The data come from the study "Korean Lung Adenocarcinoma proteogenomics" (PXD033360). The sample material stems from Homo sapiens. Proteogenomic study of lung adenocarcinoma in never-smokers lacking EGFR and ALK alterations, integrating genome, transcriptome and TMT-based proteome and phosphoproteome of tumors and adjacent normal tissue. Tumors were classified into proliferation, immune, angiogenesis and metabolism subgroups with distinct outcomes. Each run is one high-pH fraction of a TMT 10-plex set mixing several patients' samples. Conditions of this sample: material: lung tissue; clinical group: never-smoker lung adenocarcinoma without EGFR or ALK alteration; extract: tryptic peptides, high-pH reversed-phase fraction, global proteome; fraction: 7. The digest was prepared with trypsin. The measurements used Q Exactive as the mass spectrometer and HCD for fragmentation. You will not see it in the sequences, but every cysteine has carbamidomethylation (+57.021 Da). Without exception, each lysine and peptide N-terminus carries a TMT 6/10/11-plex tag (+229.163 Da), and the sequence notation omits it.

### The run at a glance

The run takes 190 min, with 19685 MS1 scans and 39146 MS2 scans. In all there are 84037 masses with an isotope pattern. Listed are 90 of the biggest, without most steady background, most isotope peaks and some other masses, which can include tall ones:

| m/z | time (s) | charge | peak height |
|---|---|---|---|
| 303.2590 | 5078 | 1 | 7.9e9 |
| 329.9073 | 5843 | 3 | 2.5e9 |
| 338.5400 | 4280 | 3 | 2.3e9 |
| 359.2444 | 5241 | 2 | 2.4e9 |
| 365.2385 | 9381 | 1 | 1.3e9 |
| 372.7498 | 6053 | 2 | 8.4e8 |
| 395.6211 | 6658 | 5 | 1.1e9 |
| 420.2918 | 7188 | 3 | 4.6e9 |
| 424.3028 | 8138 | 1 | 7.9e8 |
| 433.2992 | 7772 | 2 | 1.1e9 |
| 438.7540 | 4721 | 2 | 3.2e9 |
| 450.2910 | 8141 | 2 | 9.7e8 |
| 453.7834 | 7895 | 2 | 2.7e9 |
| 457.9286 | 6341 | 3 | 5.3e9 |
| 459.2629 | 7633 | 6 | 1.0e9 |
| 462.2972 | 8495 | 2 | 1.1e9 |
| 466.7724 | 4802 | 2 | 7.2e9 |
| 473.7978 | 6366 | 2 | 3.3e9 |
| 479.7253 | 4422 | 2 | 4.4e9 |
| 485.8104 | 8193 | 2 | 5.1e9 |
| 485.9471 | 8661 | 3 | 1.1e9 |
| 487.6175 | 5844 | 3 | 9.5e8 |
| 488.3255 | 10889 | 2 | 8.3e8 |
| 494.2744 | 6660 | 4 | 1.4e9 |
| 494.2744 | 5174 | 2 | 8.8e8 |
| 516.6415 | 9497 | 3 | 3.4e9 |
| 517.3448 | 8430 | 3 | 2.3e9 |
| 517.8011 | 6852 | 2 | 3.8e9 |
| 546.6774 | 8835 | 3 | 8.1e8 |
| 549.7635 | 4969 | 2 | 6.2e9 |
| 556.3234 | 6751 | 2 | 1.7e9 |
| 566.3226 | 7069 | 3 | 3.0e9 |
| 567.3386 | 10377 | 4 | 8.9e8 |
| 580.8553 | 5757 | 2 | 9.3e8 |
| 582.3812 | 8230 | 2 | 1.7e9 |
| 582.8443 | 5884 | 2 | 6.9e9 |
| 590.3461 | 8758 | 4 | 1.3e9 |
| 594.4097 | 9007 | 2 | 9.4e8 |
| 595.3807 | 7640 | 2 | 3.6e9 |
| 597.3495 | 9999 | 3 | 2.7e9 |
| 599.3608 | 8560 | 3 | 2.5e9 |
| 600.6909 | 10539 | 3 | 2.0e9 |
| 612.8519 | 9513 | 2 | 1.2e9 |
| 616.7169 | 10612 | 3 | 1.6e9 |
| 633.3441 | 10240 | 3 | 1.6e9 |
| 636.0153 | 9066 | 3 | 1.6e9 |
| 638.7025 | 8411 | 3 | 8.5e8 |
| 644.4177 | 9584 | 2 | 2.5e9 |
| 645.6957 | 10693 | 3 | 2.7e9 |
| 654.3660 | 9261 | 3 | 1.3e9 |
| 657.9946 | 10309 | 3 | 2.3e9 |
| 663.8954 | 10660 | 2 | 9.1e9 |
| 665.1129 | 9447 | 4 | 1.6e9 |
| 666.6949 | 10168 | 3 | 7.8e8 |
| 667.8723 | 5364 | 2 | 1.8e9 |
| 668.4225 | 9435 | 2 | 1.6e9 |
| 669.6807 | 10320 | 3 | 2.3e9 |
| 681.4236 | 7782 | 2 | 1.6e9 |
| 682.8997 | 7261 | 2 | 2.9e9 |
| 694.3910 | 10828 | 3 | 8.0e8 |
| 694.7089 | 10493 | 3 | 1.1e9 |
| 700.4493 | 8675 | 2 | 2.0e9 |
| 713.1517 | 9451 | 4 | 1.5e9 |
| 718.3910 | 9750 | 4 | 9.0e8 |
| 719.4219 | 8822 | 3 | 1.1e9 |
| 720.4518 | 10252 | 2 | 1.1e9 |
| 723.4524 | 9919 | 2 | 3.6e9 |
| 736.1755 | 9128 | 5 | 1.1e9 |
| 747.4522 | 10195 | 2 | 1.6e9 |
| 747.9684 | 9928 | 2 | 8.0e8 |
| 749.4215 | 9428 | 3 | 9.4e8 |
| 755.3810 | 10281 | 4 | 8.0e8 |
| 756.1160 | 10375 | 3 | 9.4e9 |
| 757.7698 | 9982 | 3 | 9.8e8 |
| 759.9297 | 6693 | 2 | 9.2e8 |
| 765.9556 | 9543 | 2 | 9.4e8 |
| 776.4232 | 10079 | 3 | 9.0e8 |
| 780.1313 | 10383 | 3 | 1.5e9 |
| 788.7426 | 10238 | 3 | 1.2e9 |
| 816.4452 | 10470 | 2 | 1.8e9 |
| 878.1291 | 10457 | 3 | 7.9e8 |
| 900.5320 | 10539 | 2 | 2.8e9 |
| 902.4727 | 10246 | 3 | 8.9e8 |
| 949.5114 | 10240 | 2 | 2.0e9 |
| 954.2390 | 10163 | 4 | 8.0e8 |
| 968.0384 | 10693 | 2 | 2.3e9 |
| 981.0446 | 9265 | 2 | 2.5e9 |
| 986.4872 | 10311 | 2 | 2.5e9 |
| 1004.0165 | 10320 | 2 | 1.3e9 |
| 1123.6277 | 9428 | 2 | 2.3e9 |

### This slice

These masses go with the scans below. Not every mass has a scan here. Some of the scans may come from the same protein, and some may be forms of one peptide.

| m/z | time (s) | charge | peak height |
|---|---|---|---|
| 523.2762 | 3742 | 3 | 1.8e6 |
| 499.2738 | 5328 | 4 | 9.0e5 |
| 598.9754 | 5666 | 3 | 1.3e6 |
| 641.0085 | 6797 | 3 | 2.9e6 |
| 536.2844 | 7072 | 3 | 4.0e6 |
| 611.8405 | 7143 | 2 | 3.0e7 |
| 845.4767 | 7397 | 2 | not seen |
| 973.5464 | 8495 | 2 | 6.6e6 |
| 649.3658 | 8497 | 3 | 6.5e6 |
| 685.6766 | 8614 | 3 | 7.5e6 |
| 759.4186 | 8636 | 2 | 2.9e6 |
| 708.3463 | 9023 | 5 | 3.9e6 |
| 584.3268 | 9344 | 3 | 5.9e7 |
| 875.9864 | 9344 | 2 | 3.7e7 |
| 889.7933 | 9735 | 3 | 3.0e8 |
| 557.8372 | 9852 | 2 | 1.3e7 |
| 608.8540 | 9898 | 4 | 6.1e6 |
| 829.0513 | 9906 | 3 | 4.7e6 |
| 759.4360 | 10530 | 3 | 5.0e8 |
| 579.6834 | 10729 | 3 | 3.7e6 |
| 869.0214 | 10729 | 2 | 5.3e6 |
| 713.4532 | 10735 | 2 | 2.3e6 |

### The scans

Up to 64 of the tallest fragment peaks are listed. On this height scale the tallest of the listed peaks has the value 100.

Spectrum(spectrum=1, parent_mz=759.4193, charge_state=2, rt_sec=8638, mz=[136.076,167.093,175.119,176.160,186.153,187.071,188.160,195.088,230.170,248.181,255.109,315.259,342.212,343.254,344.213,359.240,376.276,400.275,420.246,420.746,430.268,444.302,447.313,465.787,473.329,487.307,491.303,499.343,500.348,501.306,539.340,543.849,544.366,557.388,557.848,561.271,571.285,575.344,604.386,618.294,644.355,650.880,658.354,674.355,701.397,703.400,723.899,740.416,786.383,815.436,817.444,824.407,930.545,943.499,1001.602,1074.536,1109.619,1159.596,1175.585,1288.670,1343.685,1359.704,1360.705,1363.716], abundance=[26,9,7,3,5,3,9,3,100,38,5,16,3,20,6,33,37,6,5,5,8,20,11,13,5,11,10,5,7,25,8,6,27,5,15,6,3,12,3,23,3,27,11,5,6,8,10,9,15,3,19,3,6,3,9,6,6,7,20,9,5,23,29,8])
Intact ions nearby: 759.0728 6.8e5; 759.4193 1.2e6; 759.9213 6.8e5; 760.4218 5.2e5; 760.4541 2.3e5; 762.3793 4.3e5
Possible identities:
1. LTMQNLNDRLA | 70%
2. ITMQNLNDRLA | 25%
Leucine and isoleucine cannot be told apart here.
From: Keratin, type I cytoskeletal 19 (KRT19, P08727) (or a close relative)
Peak assignments (best match): y3 (359.24), y6 (701.40), y7 (815.44), y8 (943.50), y9 (1074.54), y10 (1175.59), b1 (343.25), b2 (444.30), b3 (575.34), b4 (703.40), b5 (817.44), b8 (1159.60), b9^2 (658.35), y3-NH3 (342.21), y5-NH3 (571.29), a1 (315.26), whole tag (230.17)

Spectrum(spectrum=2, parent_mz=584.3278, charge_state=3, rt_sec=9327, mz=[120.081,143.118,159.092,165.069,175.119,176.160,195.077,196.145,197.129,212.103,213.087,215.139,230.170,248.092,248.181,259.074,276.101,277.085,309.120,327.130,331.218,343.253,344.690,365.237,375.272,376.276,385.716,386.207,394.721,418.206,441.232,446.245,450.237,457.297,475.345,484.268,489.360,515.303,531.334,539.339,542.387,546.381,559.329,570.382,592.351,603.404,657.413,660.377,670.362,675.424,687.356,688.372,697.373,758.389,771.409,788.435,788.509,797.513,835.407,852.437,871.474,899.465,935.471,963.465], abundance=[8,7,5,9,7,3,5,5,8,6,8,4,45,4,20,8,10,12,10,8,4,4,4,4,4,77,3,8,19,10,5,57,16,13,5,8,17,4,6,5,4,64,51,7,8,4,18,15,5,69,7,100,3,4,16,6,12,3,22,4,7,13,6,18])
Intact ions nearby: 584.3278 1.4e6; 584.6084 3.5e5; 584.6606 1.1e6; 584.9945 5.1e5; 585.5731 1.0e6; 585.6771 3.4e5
Possible identities:
1. TDLEM(ox)QIEGLK | 99%
From: Keratin, type I cytoskeletal 19 (KRT19, P08727) (or a close relative)
Peak assignments: y1 (376.28), y2 (489.36), y3 (546.38), y4 (675.42), y5 (788.51), b1 (331.22), b2 (446.25), b3 (559.33), b4 (688.37), b5 (835.41), b6 (963.47), y4-H2O (657.41), b4-H2O (670.36), b5-CH4SO (771.41), b6-CH4SO (899.47), a3 (531.33), a4 (660.38), a6 (935.47), EM(ox)-H2O internal (259.07), M(ox)Q internal (276.10), EM(ox) internal (277.09), whole tag (230.17)

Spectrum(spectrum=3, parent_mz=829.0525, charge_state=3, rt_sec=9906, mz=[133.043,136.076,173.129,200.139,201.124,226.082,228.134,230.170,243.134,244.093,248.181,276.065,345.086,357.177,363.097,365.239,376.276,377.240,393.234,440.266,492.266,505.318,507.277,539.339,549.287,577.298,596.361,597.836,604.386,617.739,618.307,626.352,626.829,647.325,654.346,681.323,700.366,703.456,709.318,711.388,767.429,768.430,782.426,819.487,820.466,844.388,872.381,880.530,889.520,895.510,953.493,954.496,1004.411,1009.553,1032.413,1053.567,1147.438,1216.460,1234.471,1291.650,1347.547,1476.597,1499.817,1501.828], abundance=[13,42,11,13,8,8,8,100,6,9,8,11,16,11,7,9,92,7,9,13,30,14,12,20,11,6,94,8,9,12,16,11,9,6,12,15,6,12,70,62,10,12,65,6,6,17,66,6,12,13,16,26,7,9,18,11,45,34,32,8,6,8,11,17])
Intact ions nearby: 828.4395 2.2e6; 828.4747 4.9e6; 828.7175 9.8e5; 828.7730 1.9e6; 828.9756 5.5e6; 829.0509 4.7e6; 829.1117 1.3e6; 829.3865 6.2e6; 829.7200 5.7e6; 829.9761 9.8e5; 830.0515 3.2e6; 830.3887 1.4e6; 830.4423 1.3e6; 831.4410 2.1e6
Possible identities:
1. FDGCYCDSLENLADGYK | 99%
From: Alpha-galactosidase A (GLA, P06280)
Peak assignments: y1 (376.28), y2 (539.34), y3 (596.36), y4 (711.39), y5 (782.43), y6 (895.51), y7 (1009.55), b1 (377.24), b2 (492.27), b3 (549.29), b4 (709.32), b5 (872.38), b6 (1032.41), b7 (1147.44), b8 (1234.47), b9 (1347.55), b10 (1476.60), b8-H2O (1216.46), a4 (681.32), a5 (844.39), a6 (1004.41), SL-CO internal (173.13), NL-CO internal (200.14), SL internal (201.12), EN-H2O internal (226.08), NL internal (228.13), LE internal (243.13), EN internal (244.09), CD internal (276.07), CDS-H2O internal (345.09), LEN internal (357.18), CDS internal (363.10), imm. C(cam) (133.04), imm. Y (136.08), whole tag (230.17)
Further peaks fit a co-eluting peptide: YNFIADVVEK/2 at m/z 828.47, with y2 (505.32), b2 (507.28), y3 (604.39), b3 (654.35), y4 (703.46), b4 (767.43), y6 (889.52), b6 (953.49)

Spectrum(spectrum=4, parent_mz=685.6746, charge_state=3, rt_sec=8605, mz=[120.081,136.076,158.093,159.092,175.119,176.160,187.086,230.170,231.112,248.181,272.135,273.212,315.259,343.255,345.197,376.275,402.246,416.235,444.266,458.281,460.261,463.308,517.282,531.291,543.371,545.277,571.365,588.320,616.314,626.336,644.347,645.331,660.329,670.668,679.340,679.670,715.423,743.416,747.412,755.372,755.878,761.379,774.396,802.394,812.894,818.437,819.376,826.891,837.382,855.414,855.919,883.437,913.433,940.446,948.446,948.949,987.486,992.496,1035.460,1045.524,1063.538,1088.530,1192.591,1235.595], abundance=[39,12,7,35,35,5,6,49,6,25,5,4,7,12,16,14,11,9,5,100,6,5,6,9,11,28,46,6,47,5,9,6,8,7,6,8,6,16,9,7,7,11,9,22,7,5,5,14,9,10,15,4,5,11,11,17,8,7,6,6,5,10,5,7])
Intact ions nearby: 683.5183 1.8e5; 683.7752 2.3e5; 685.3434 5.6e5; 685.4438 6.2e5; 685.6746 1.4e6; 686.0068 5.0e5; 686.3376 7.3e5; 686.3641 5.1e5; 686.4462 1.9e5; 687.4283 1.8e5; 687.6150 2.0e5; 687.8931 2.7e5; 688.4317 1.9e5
Possible identities:
1. DAEAWFTSRTEELNR as its M+1 isotope | 99%
From: Keratin, type I cytoskeletal 19 (KRT19, P08727) (or a close relative)
Peak assignments: y1 (175.12), y3 (402.25), y4 (531.29), y5 (660.33), y6 (761.38), y12^2 (755.37), y14^2 (855.41), b1 (345.20), b2 (416.24), b3 (545.28), b4 (616.31), b5 (802.39), b12^2 (826.89), b13^2 (883.44), y1-NH3 (158.09), y2-NH3 (272.14), y8-NH3 (987.49), y9-NH3 (1088.53), y10-NH3 (1235.60), a3 (517.28), a4 (588.32), a5 (774.40), p-H2O^3 (679.34), p-NH3^3 (679.67), imm. F (120.08), imm. W (159.09), whole tag (230.17), y12^2 isotope (755.88), y14^2 isotope (855.92)

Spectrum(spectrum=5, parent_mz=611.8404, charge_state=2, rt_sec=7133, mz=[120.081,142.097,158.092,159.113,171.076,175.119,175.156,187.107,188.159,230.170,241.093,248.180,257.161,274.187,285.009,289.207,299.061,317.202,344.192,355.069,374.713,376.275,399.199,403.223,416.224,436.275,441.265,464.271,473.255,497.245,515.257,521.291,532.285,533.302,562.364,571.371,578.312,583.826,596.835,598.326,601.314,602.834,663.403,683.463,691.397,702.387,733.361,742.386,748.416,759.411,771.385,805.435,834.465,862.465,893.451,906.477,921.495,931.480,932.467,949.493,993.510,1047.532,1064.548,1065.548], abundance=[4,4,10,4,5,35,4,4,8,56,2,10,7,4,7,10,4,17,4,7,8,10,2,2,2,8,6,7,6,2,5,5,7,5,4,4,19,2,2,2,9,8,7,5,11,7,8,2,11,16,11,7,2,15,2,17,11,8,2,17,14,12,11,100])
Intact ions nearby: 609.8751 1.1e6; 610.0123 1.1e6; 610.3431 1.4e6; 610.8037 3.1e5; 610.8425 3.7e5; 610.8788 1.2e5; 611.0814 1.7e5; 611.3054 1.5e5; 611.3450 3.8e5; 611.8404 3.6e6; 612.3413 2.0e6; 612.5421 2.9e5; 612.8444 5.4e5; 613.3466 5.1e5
Possible identities:
1. SFGGLGGGSVR | 99%
From: Keratin, type I cytoskeletal 19 (KRT19, P08727) (or a close relative)
Peak assignments: y1 (175.12), y2 (274.19), y6 (532.29), y8 (702.39), y9 (759.41), y10 (906.48), b1 (317.20), b2 (464.27), b3 (521.29), b4 (578.31), b5 (691.40), b6 (748.42), b7 (805.44), b8 (862.47), b9 (949.49), y1-NH3 (158.09), y2-NH3 (257.16), y3-NH3 (344.19), y6-NH3 (515.26), y9-NH3 (742.39), b9-H2O (931.48), a1 (289.21), a2 (436.28), a5 (663.40), a8 (834.47), a9 (921.50), p-H2O^2 (602.83), SV-CO internal (159.11), SV internal (187.11), imm. F (120.08), whole tag (230.17)

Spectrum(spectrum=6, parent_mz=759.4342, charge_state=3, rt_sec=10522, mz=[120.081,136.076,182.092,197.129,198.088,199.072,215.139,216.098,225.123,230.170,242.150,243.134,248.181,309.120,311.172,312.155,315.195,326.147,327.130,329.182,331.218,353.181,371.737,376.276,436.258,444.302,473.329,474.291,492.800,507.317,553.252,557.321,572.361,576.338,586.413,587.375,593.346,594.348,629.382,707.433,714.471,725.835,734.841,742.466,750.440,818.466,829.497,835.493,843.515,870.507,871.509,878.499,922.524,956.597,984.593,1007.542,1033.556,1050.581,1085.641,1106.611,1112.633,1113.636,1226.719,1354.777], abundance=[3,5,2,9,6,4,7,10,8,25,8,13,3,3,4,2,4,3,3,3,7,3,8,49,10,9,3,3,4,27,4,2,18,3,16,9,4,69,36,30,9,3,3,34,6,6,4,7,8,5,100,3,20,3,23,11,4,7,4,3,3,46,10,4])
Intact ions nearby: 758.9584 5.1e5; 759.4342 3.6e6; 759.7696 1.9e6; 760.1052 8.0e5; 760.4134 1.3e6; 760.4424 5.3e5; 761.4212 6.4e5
Possible identities:
1. TLQGLEIELQSQLSMK | 60%
2. TIQGLEIELQSQLSMK | 40%
Leucine and isoleucine cannot be told apart here.
From: Keratin, type I cytoskeletal 19 (KRT19, P08727) (or a close relative)
Peak assignments (best match): y1 (376.28), y2 (507.32), y3 (594.35), y4 (707.43), y5 (835.49), y6 (922.52), y7 (1050.58), b1 (331.22), b2 (444.30), b3 (572.36), b4 (629.38), b5 (742.47), b6 (871.51), b7 (984.59), b8 (1113.64), b9 (1226.72), b10 (1354.78), y3-H2O (576.34), y5-NH3 (818.47), y7-NH3 (1033.56), a5 (714.47), a6 (843.52), a7 (956.60), a8 (1085.64), QS-H2O internal (198.09), LE-CO internal (215.14), QS internal (216.10), LE-H2O internal (225.12), LQ internal (242.15), LE internal (243.13), LQS-H2O internal (311.17), LQS internal (329.18), whole tag (230.17)

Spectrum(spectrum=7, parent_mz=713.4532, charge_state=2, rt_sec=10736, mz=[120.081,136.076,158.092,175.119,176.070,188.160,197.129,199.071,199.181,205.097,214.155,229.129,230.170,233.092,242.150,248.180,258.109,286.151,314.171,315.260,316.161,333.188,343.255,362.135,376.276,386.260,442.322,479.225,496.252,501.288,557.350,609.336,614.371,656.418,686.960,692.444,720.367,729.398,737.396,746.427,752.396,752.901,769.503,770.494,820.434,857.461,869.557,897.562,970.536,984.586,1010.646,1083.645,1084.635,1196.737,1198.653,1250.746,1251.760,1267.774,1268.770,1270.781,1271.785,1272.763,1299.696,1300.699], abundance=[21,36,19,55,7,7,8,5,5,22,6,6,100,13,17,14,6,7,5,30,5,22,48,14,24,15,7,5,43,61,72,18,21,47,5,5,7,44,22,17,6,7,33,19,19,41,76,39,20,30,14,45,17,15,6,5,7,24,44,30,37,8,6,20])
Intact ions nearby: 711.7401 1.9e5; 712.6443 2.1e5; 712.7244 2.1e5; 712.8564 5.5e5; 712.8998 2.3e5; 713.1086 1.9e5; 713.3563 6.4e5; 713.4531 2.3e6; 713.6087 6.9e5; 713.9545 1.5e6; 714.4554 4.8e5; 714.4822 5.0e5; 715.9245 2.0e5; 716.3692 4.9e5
Possible identities:
1. LVDVLQLLQR | 99%
From: EF-hand and coiled-coil domain-containing protein 1 (EFCC1, Q9HA90)
Peak assignments: y1 (175.12), y6 (770.49), y7 (869.56), y8 (984.59), y9 (1083.65), b1 (343.26), b2 (442.32), b3 (557.35), b4 (656.42), b5 (769.50), b6 (897.56), b7 (1010.65), y1-NH3 (158.09), y2-NH3 (286.15), a1 (315.26), VDV internal (314.17), whole tag (230.17)

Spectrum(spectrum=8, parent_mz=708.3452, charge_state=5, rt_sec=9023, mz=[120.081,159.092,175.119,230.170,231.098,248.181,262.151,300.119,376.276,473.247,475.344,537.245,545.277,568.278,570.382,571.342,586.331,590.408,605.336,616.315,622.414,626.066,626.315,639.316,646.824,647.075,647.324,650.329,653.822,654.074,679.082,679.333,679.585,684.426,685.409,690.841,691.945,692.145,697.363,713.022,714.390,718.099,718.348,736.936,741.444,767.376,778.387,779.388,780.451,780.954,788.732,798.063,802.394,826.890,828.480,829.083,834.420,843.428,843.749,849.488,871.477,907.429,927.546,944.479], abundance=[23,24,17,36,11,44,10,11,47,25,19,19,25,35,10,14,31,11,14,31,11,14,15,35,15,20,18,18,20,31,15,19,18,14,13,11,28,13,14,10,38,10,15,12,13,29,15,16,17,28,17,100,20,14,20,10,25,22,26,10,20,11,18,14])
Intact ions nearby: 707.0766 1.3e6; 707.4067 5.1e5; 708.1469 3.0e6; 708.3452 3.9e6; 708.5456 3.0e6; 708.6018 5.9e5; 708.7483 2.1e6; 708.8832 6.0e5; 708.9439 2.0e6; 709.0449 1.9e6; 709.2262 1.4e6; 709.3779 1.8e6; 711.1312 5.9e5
Possible identities:
1. DAEAWFTSRTEELNREVAGHTEQLQM(ox)SR as its M+1 isotope | 85%
2. DAEAWFTSRTEELN(deam)REVAGHTEQLQM(ox)SR | 15%
Either deamidation, or the instrument picked a heavier isotope.
From: Keratin, type I cytoskeletal 19 (KRT19, P08727) (or a close relative)
Peak assignments (best match): y1 (175.12), y2 (262.15), y4 (537.25), y5 (650.33), y6 (778.39), y7 (907.43), b3 (545.28), b4 (616.32), b5 (802.39), b9^2 (647.32), b12^2 (826.89), b15^3 (679.33), b19^3 (798.06), b20^3 (843.75), y4-CH4SO (473.25), y5-CH4SO (586.33), y6-CH4SO (714.39), y7-CH4SO (843.43), y8-CH4SO (944.48), imm. F (120.08), imm. W (159.09), whole tag (230.17), y6 isotope (779.39)

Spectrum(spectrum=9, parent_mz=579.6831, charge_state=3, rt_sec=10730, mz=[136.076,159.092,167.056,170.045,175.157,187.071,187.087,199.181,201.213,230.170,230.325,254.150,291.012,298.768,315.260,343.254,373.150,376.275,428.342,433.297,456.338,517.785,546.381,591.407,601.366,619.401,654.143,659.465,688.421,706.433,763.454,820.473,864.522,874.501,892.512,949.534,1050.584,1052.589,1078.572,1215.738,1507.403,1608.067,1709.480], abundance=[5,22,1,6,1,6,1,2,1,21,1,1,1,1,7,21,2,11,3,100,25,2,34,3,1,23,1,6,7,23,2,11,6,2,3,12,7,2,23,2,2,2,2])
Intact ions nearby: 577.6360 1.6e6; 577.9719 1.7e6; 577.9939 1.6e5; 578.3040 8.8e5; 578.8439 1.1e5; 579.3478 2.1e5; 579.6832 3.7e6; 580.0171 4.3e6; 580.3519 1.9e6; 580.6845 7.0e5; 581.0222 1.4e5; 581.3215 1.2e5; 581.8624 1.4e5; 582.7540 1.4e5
Possible identities:
1. ILYSWGELLGK | 99%
From: Rab GTPase-activating protein 1-like (RABGAP1L, Q5R372)
Peak assignments: y1 (376.28), y2 (433.30), y3 (546.38), y4 (659.47), b1 (343.25), b2 (456.34), b3 (619.40), b4 (706.43), b5 (892.51), b6 (949.53), b7 (1078.57), b4-H2O (688.42), b5-H2O (874.50), a1 (315.26), a2 (428.34), a3 (591.41), a5 (864.52), a7 (1050.58), GE internal (187.07), WGE internal (373.15), imm. Y (136.08), imm. W (159.09), whole tag (230.17)

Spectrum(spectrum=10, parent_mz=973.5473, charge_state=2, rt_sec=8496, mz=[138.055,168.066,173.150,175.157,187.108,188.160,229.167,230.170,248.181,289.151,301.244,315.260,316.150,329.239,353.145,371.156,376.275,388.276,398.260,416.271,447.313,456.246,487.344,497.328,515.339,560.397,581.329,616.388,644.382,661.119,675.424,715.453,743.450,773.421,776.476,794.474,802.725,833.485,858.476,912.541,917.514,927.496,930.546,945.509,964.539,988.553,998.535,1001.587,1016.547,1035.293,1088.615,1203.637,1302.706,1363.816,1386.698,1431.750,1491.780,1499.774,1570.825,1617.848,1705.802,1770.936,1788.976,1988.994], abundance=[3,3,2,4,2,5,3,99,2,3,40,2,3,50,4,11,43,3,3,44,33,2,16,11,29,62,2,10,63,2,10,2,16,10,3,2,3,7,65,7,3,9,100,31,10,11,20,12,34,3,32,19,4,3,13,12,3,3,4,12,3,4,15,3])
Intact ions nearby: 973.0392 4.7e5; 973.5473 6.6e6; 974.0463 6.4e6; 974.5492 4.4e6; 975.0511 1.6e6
Possible identities:
1. VSVEVDSAPGTDLAK | 99%
From: Keratin, type I cytoskeletal 19 (KRT19, P08727) (or a close relative)
Peak assignments: y1 (376.28), y2 (447.31), y3 (560.40), y4 (675.42), y5 (776.48), y6 (833.49), y7 (930.55), y8 (1001.59), y9 (1088.62), y10 (1203.64), y11 (1302.71), y12 (1431.75), y14 (1617.85), b1 (329.24), b2 (416.27), b3 (515.34), b4 (644.38), b5 (743.45), b6 (858.48), b7 (945.51), b8 (1016.55), b12 (1386.70), b13 (1499.77), b14 (1570.83), y7-H2O (912.54), b2-H2O (398.26), b3-H2O (497.33), b7-H2O (927.50), b8-H2O (998.54), a1 (301.24), a2 (388.28), a3 (487.34), a4 (616.39), a5 (715.45), a7 (917.51), a8 (988.55), p-H2O^2 (964.54), SV internal (187.11), SVE internal (316.15), DSAP internal (371.16), whole tag (230.17)

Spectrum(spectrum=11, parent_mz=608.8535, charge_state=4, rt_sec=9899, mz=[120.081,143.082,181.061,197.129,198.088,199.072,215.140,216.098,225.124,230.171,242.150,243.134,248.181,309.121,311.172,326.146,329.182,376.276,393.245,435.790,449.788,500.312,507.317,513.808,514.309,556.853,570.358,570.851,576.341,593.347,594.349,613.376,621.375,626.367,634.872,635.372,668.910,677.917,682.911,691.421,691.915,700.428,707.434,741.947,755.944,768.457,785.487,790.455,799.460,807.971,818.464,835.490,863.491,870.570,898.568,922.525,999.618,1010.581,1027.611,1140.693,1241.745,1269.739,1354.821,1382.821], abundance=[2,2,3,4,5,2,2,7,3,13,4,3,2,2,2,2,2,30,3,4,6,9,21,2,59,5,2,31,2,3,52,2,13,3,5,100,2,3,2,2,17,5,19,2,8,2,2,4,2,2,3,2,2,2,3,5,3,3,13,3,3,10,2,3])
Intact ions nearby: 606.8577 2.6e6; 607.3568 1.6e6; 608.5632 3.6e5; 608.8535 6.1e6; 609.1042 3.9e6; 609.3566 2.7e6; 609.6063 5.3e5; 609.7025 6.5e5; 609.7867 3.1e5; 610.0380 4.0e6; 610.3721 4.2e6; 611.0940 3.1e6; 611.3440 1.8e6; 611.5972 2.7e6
Possible identities:
1. RTLQGLEIELQSQLSMK | 60%
2. RTIQGLEIELQSQLSMK | 40%
Leucine and isoleucine cannot be told apart here.
From: Keratin, type I cytoskeletal 19 (KRT19, P08727) (or a close relative)
Peak assignments (best match): y1 (376.28), y2 (507.32), y3 (594.35), y4 (707.43), y5 (835.49), y6 (922.53), b5 (785.49), b5^2 (393.25), b6 (898.57), b6^2 (449.79), b7 (1027.61), b7^2 (514.31), b8 (1140.69), b8^2 (570.85), b9 (1269.74), b9^2 (635.37), b10 (1382.82), b10^2 (691.92), b11^2 (755.94), b12^2 (799.46), b13^2 (863.49), y3-H2O (576.34), y5-NH3 (818.46), b5-NH3 (768.46), b7-NH3 (1010.58), b9-H2O^2 (626.37), b10-H2O^2 (682.91), b12-H2O^2 (790.46), a6 (870.57), a7 (999.62), a9 (1241.75), a10 (1354.82), TL-H2O internal (197.13), QS-H2O internal (198.09), TL internal (215.14), QS internal (216.10), LE-H2O internal (225.12), LQ internal (242.15), LE internal (243.13), LQS-H2O internal (311.17), LQS internal (329.18), whole tag (230.17)

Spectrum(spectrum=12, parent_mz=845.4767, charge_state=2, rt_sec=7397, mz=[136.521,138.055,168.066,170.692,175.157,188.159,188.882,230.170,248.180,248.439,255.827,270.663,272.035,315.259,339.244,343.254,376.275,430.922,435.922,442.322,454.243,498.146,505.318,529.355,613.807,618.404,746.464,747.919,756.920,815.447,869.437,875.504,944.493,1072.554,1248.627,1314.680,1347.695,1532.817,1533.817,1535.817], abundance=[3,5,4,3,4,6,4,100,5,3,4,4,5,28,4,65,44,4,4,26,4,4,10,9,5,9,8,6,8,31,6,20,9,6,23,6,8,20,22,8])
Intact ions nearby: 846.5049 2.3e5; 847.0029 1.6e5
Possible identities:
1. IVSNGDEQLEK | 99%
From: Rab GTPase-activating protein 1-like (RABGAP1L, Q5R372)
Peak assignments: y1 (376.28), y2 (505.32), y3 (618.40), y4 (746.46), y5 (875.50), y9 (1248.63), y10 (1347.70), b1 (343.25), b2 (442.32), b3 (529.36), b6 (815.45), b7 (944.49), b8 (1072.55), b10 (1314.68), a1 (315.26), whole tag (230.17)

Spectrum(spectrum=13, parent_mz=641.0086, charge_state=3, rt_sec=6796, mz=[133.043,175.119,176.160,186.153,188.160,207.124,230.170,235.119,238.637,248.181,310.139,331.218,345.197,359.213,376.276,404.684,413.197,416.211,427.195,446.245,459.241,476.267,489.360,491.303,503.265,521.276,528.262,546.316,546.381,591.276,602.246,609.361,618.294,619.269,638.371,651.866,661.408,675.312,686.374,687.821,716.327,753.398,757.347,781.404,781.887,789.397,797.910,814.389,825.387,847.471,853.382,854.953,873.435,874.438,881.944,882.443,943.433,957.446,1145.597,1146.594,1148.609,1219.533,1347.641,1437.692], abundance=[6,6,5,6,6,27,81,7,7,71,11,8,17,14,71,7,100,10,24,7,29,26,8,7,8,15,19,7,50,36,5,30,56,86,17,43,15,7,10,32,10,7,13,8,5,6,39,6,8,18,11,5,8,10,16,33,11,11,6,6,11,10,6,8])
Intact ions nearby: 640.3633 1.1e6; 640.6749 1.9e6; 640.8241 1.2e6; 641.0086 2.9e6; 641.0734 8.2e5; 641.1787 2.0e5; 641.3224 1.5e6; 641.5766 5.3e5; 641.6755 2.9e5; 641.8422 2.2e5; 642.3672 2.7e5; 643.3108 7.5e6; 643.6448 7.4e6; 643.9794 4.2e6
Possible identities:
1. ESGN(deam)GRELGEDGLK as its M+1 isotope | 90%
From: Aldehyde dehydrogenase X, mitochondrial (ALDH1B1, P30837)
Peak assignments: y1 (376.28), y2 (489.36), y3 (546.38), y4 (661.41), y6 (847.47), y10^2 (651.87), y13^2 (781.40), y13^3 (521.28), b1 (359.21), b2 (446.25), b3 (503.27), b4 (618.29), b5 (675.31), b6^2 (416.21), b11^2 (687.82), b12^2 (716.33), b6-NH3 (814.39), b7-NH3 (943.43), a1 (331.22), whole tag (230.17)

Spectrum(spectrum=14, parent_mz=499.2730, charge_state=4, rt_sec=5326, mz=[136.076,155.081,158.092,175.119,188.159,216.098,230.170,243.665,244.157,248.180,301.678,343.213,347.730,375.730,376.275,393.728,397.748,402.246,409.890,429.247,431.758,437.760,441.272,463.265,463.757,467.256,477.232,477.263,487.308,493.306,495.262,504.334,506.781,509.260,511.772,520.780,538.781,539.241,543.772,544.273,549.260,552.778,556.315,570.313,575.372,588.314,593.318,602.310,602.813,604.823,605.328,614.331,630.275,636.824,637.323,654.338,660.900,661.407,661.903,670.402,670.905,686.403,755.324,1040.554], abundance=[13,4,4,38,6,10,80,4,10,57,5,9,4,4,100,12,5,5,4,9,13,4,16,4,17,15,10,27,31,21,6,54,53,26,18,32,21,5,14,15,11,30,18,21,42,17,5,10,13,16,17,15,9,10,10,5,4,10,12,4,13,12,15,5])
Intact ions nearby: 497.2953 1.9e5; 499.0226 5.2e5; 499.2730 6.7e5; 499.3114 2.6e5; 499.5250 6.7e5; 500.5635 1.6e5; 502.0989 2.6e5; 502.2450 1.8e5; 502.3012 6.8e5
Possible identities:
1. MRP(ox)GVACSVSQAQK as its M+1 isotope | 60%
2. M(ox)RPGVACSVSQAQK as its M+1 isotope | 40%
The site of the modification is ambiguous.
From: Large ribosomal subunit protein uL6 (RPL9, P32969)
Peak assignments (best match): y1 (376.28), y2 (504.33), y3 (575.37), b5^2 (393.73), b6^2 (429.25), b7^2 (509.26), b8^2 (552.78), b9^2 (602.31), y2-NH3 (487.31), y2-NH3^2 (244.16), y4-NH3 (686.40), b8-H2O^2 (543.77), b10-H2O^2 (636.82), whole tag (230.17), b8-H2O^2 isotope (544.27), b9^2 isotope (602.81), b10-H2O^2 isotope (637.32)

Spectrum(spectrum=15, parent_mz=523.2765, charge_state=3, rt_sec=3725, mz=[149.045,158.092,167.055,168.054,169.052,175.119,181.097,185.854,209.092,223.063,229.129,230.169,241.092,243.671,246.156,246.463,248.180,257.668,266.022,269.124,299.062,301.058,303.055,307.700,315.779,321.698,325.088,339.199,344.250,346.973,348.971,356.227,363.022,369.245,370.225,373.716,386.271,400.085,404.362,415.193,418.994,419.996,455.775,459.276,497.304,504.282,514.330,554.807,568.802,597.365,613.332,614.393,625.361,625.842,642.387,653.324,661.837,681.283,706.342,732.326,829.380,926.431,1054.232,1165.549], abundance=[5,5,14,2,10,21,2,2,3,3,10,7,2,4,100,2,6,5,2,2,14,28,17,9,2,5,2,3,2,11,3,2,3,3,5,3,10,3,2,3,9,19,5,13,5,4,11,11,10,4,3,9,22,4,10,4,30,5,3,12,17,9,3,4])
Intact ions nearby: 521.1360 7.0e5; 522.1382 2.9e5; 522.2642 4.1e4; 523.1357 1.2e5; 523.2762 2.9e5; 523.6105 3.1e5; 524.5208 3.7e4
Possible identities:
1. RQQPPGNEADAR | 99%
From: GPI ethanolamine phosphate transferase 3, catalytic subunit (PIGO, Q8TEQ8)
Peak assignments: y1 (175.12), y2 (246.16), y3^2 (181.10), y7 (732.33), y8 (829.38), y8^2 (415.19), y9 (926.43), b1 (386.27), b2 (514.33), b2^2 (257.67), b3 (642.39), b3^2 (321.70), b4^2 (370.23), b7^2 (504.28), b8^2 (568.80), b10^2 (661.84), y1-NH3 (158.09), y2-NH3 (229.13), b2-NH3 (497.30), b3-NH3 (625.36), b10-NH3^2 (653.32), a3 (614.39), PGN internal (269.12), whole tag (230.17)

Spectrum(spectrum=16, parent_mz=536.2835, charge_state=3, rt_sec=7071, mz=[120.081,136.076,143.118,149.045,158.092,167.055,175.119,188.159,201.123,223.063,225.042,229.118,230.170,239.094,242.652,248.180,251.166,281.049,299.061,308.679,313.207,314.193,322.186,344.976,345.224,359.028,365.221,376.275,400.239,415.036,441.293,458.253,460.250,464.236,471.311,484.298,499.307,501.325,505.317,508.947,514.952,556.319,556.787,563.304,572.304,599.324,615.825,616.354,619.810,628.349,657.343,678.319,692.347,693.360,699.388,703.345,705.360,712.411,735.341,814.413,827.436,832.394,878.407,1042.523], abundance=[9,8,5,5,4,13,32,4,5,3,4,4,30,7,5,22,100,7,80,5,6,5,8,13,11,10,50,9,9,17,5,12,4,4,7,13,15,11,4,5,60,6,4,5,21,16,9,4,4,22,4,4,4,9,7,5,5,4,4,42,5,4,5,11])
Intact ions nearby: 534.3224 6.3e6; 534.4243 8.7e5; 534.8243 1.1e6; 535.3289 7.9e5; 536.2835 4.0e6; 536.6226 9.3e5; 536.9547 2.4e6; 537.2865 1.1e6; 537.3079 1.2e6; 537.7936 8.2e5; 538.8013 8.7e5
Possible identities:
1. M(ox)SVEADIN(deam)GLRR | 99%
From: Keratin, type I cytoskeletal 19 (KRT19, P08727) (or a close relative)
Peak assignments: y1 (175.12), y4 (501.33), y4^2 (251.17), y5 (616.35), y5^2 (308.68), y6^2 (365.22), y8^2 (458.25), y10^2 (572.30), y11^2 (615.83), b2 (464.24), b3 (563.30), b4 (692.35), b6 (878.41), y1-NH3 (158.09), y2-H2O (313.21), y2-NH3 (314.19), y4-NH3 (484.30), y4-NH3^2 (242.65), y5-NH3 (599.32), y6-NH3 (712.41), y7-NH3 (827.44), b2-CH4SO (400.24), b3-CH4SO (499.31), b4-CH4SO (628.35), b5-CH4SO (699.39), b6-CH4SO (814.41), b8-CH4SO (1042.52), p-CH4SO^3 (514.95), whole tag (230.17)

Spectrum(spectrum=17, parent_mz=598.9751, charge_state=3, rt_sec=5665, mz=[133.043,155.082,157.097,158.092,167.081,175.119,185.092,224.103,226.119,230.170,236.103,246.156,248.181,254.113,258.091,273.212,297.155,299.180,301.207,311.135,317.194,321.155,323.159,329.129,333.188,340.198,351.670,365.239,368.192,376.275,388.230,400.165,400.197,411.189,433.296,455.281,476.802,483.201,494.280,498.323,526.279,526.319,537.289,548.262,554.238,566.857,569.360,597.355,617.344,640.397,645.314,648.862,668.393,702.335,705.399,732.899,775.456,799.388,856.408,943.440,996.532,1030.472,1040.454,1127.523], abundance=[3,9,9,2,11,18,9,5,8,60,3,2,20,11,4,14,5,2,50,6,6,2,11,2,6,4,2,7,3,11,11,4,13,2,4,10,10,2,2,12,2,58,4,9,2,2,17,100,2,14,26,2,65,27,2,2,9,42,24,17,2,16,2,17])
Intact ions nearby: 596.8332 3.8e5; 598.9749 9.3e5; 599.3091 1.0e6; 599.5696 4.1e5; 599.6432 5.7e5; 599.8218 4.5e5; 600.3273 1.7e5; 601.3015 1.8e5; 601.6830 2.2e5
Possible identities:
1. APGAAAPSSGPGPCAAAR | 99%
From: Phosphatidylinositol 3,4,5-trisphosphate-dependent Rac exchanger 1 protein (PREX1, Q8TCU6)
Peak assignments: y1 (175.12), y2 (246.16), y3 (317.19), y4 (388.23), y5 (548.26), y6 (645.31), y6^2 (323.16), y7 (702.34), y7^2 (351.67), y8 (799.39), y8^2 (400.20), y9 (856.41), y10 (943.44), y11 (1030.47), y12 (1127.52), b1 (301.21), b3 (455.28), b4 (526.32), b5 (597.36), b6 (668.39), b10 (996.53), y1-NH3 (158.09), y3-H2O (299.18), a1 (273.21), a4 (498.32), a5 (569.36), a6 (640.40), PG internal (155.08), PS-CO internal (157.10), PS-H2O internal (167.08), PS internal (185.09), PGA internal (226.12), PC internal (258.09), PGAA internal (297.16), PCA internal (329.13), PGAAA internal (368.19), PCAA internal (400.17), PGPCA internal (483.20), PGPCAA internal (554.24), imm. C(cam) (133.04), whole tag (230.17)

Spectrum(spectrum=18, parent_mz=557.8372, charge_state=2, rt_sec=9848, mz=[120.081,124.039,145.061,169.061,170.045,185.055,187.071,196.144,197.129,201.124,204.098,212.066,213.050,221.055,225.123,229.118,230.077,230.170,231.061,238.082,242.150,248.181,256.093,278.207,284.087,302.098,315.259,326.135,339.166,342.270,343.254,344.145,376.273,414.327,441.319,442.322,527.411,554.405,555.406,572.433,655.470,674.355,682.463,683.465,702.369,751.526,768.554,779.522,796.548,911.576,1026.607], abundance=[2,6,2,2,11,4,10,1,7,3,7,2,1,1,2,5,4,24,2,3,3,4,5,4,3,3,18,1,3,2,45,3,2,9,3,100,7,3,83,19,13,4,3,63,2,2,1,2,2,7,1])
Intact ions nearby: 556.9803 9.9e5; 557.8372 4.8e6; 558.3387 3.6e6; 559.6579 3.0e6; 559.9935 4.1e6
Possible identities:
1. IVLQIDNA | 95%
From: Keratin, type I cytoskeletal 19 (KRT19, P08727) (or a close relative)
Peak assignments: y2 (204.10), b1 (343.25), b2 (442.32), b3 (555.41), b4 (683.47), b5 (796.55), b6 (911.58), y2-NH3 (187.07), y3-NH3 (302.10), b5-NH3 (779.52), a1 (315.26), a2 (414.33), a3 (527.41), a4 (655.47), a5 (768.55), ID-CO internal (201.12), ID internal (229.12), DN internal (230.08), LQ internal (242.15), whole tag (230.17)

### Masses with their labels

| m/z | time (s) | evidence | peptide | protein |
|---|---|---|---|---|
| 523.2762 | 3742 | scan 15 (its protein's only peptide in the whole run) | RQQPPGNEADAR | PIGO (rests on one peptide) |
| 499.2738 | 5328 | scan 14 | MRP(ox)GVACSVSQAQK as its M+1 isotope (site uncertain) | RPL9 |
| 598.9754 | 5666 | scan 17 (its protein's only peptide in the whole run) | APGAAAPSSGPGPCAAAR | PREX1 (rests on one peptide) |
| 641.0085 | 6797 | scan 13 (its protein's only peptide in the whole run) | ESGN(deam)GRELGEDGLK as its M+1 isotope | ALDH1B1 (rests on one peptide) |
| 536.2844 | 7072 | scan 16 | M(ox)SVEADIN(deam)GLRR | KRT19 (or a close relative) |
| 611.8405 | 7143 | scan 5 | SFGGLGGGSVR | KRT19 (or a close relative) |
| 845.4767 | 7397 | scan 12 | IVSNGDEQLEK | RABGAP1L |
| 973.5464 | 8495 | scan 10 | VSVEVDSAPGTDLAK | KRT19 (or a close relative) |
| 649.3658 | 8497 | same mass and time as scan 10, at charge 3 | VSVEVDSAPGTDLAK | KRT19 (or a close relative) |
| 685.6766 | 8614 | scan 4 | DAEAWFTSRTEELNR as its M+1 isotope | KRT19 (or a close relative) |
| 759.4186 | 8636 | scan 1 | LTMQNLNDRLA (I or L uncertain) | KRT19 (or a close relative) |
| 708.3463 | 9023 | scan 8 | DAEAWFTSRTEELNREVAGHTEQLQM(ox)SR as its M+1 isotope | KRT19 (or a close relative) |
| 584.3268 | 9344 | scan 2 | TDLEM(ox)QIEGLK | KRT19 (or a close relative) |
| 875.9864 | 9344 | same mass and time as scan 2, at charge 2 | TDLEM(ox)QIEGLK | KRT19 (or a close relative) |
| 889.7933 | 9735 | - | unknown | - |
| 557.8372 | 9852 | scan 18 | IVLQIDNA | KRT19 (or a close relative) |
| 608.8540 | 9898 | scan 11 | RTLQGLEIELQSQLSMK (I or L uncertain) | KRT19 (or a close relative) |
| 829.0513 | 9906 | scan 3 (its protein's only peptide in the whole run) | FDGCYCDSLENLADGYK | GLA (rests on one peptide) |
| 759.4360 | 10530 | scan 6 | TLQGLEIELQSQLSMK (I or L uncertain) | KRT19 (or a close relative) |
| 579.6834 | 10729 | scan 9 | ILYSWGELLGK | RABGAP1L |
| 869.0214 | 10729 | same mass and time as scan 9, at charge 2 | ILYSWGELLGK | RABGAP1L |
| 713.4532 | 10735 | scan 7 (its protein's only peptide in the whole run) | LVDVLQLLQR | EFCC1 (rests on one peptide) |

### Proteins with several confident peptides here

- Scans 1, 2, 4, 5, 6, 8, 10, 11, 16 and 18: 10 peptides of Keratin, type I cytoskeletal 19 (KRT19, P08727). These scans cover residues 14-24, 82-92, 151-158, 177-188, 198-208, 233-247, 266-293 and 301-317 of its 400 residues. 6 of the peptides could also come from a close relative.
- Scans 9 and 12: 2 peptides of Rab GTPase-activating protein 1-like (RABGAP1L, Q5R372). These scans cover residues 47-57 and 509-519 of its 815 residues.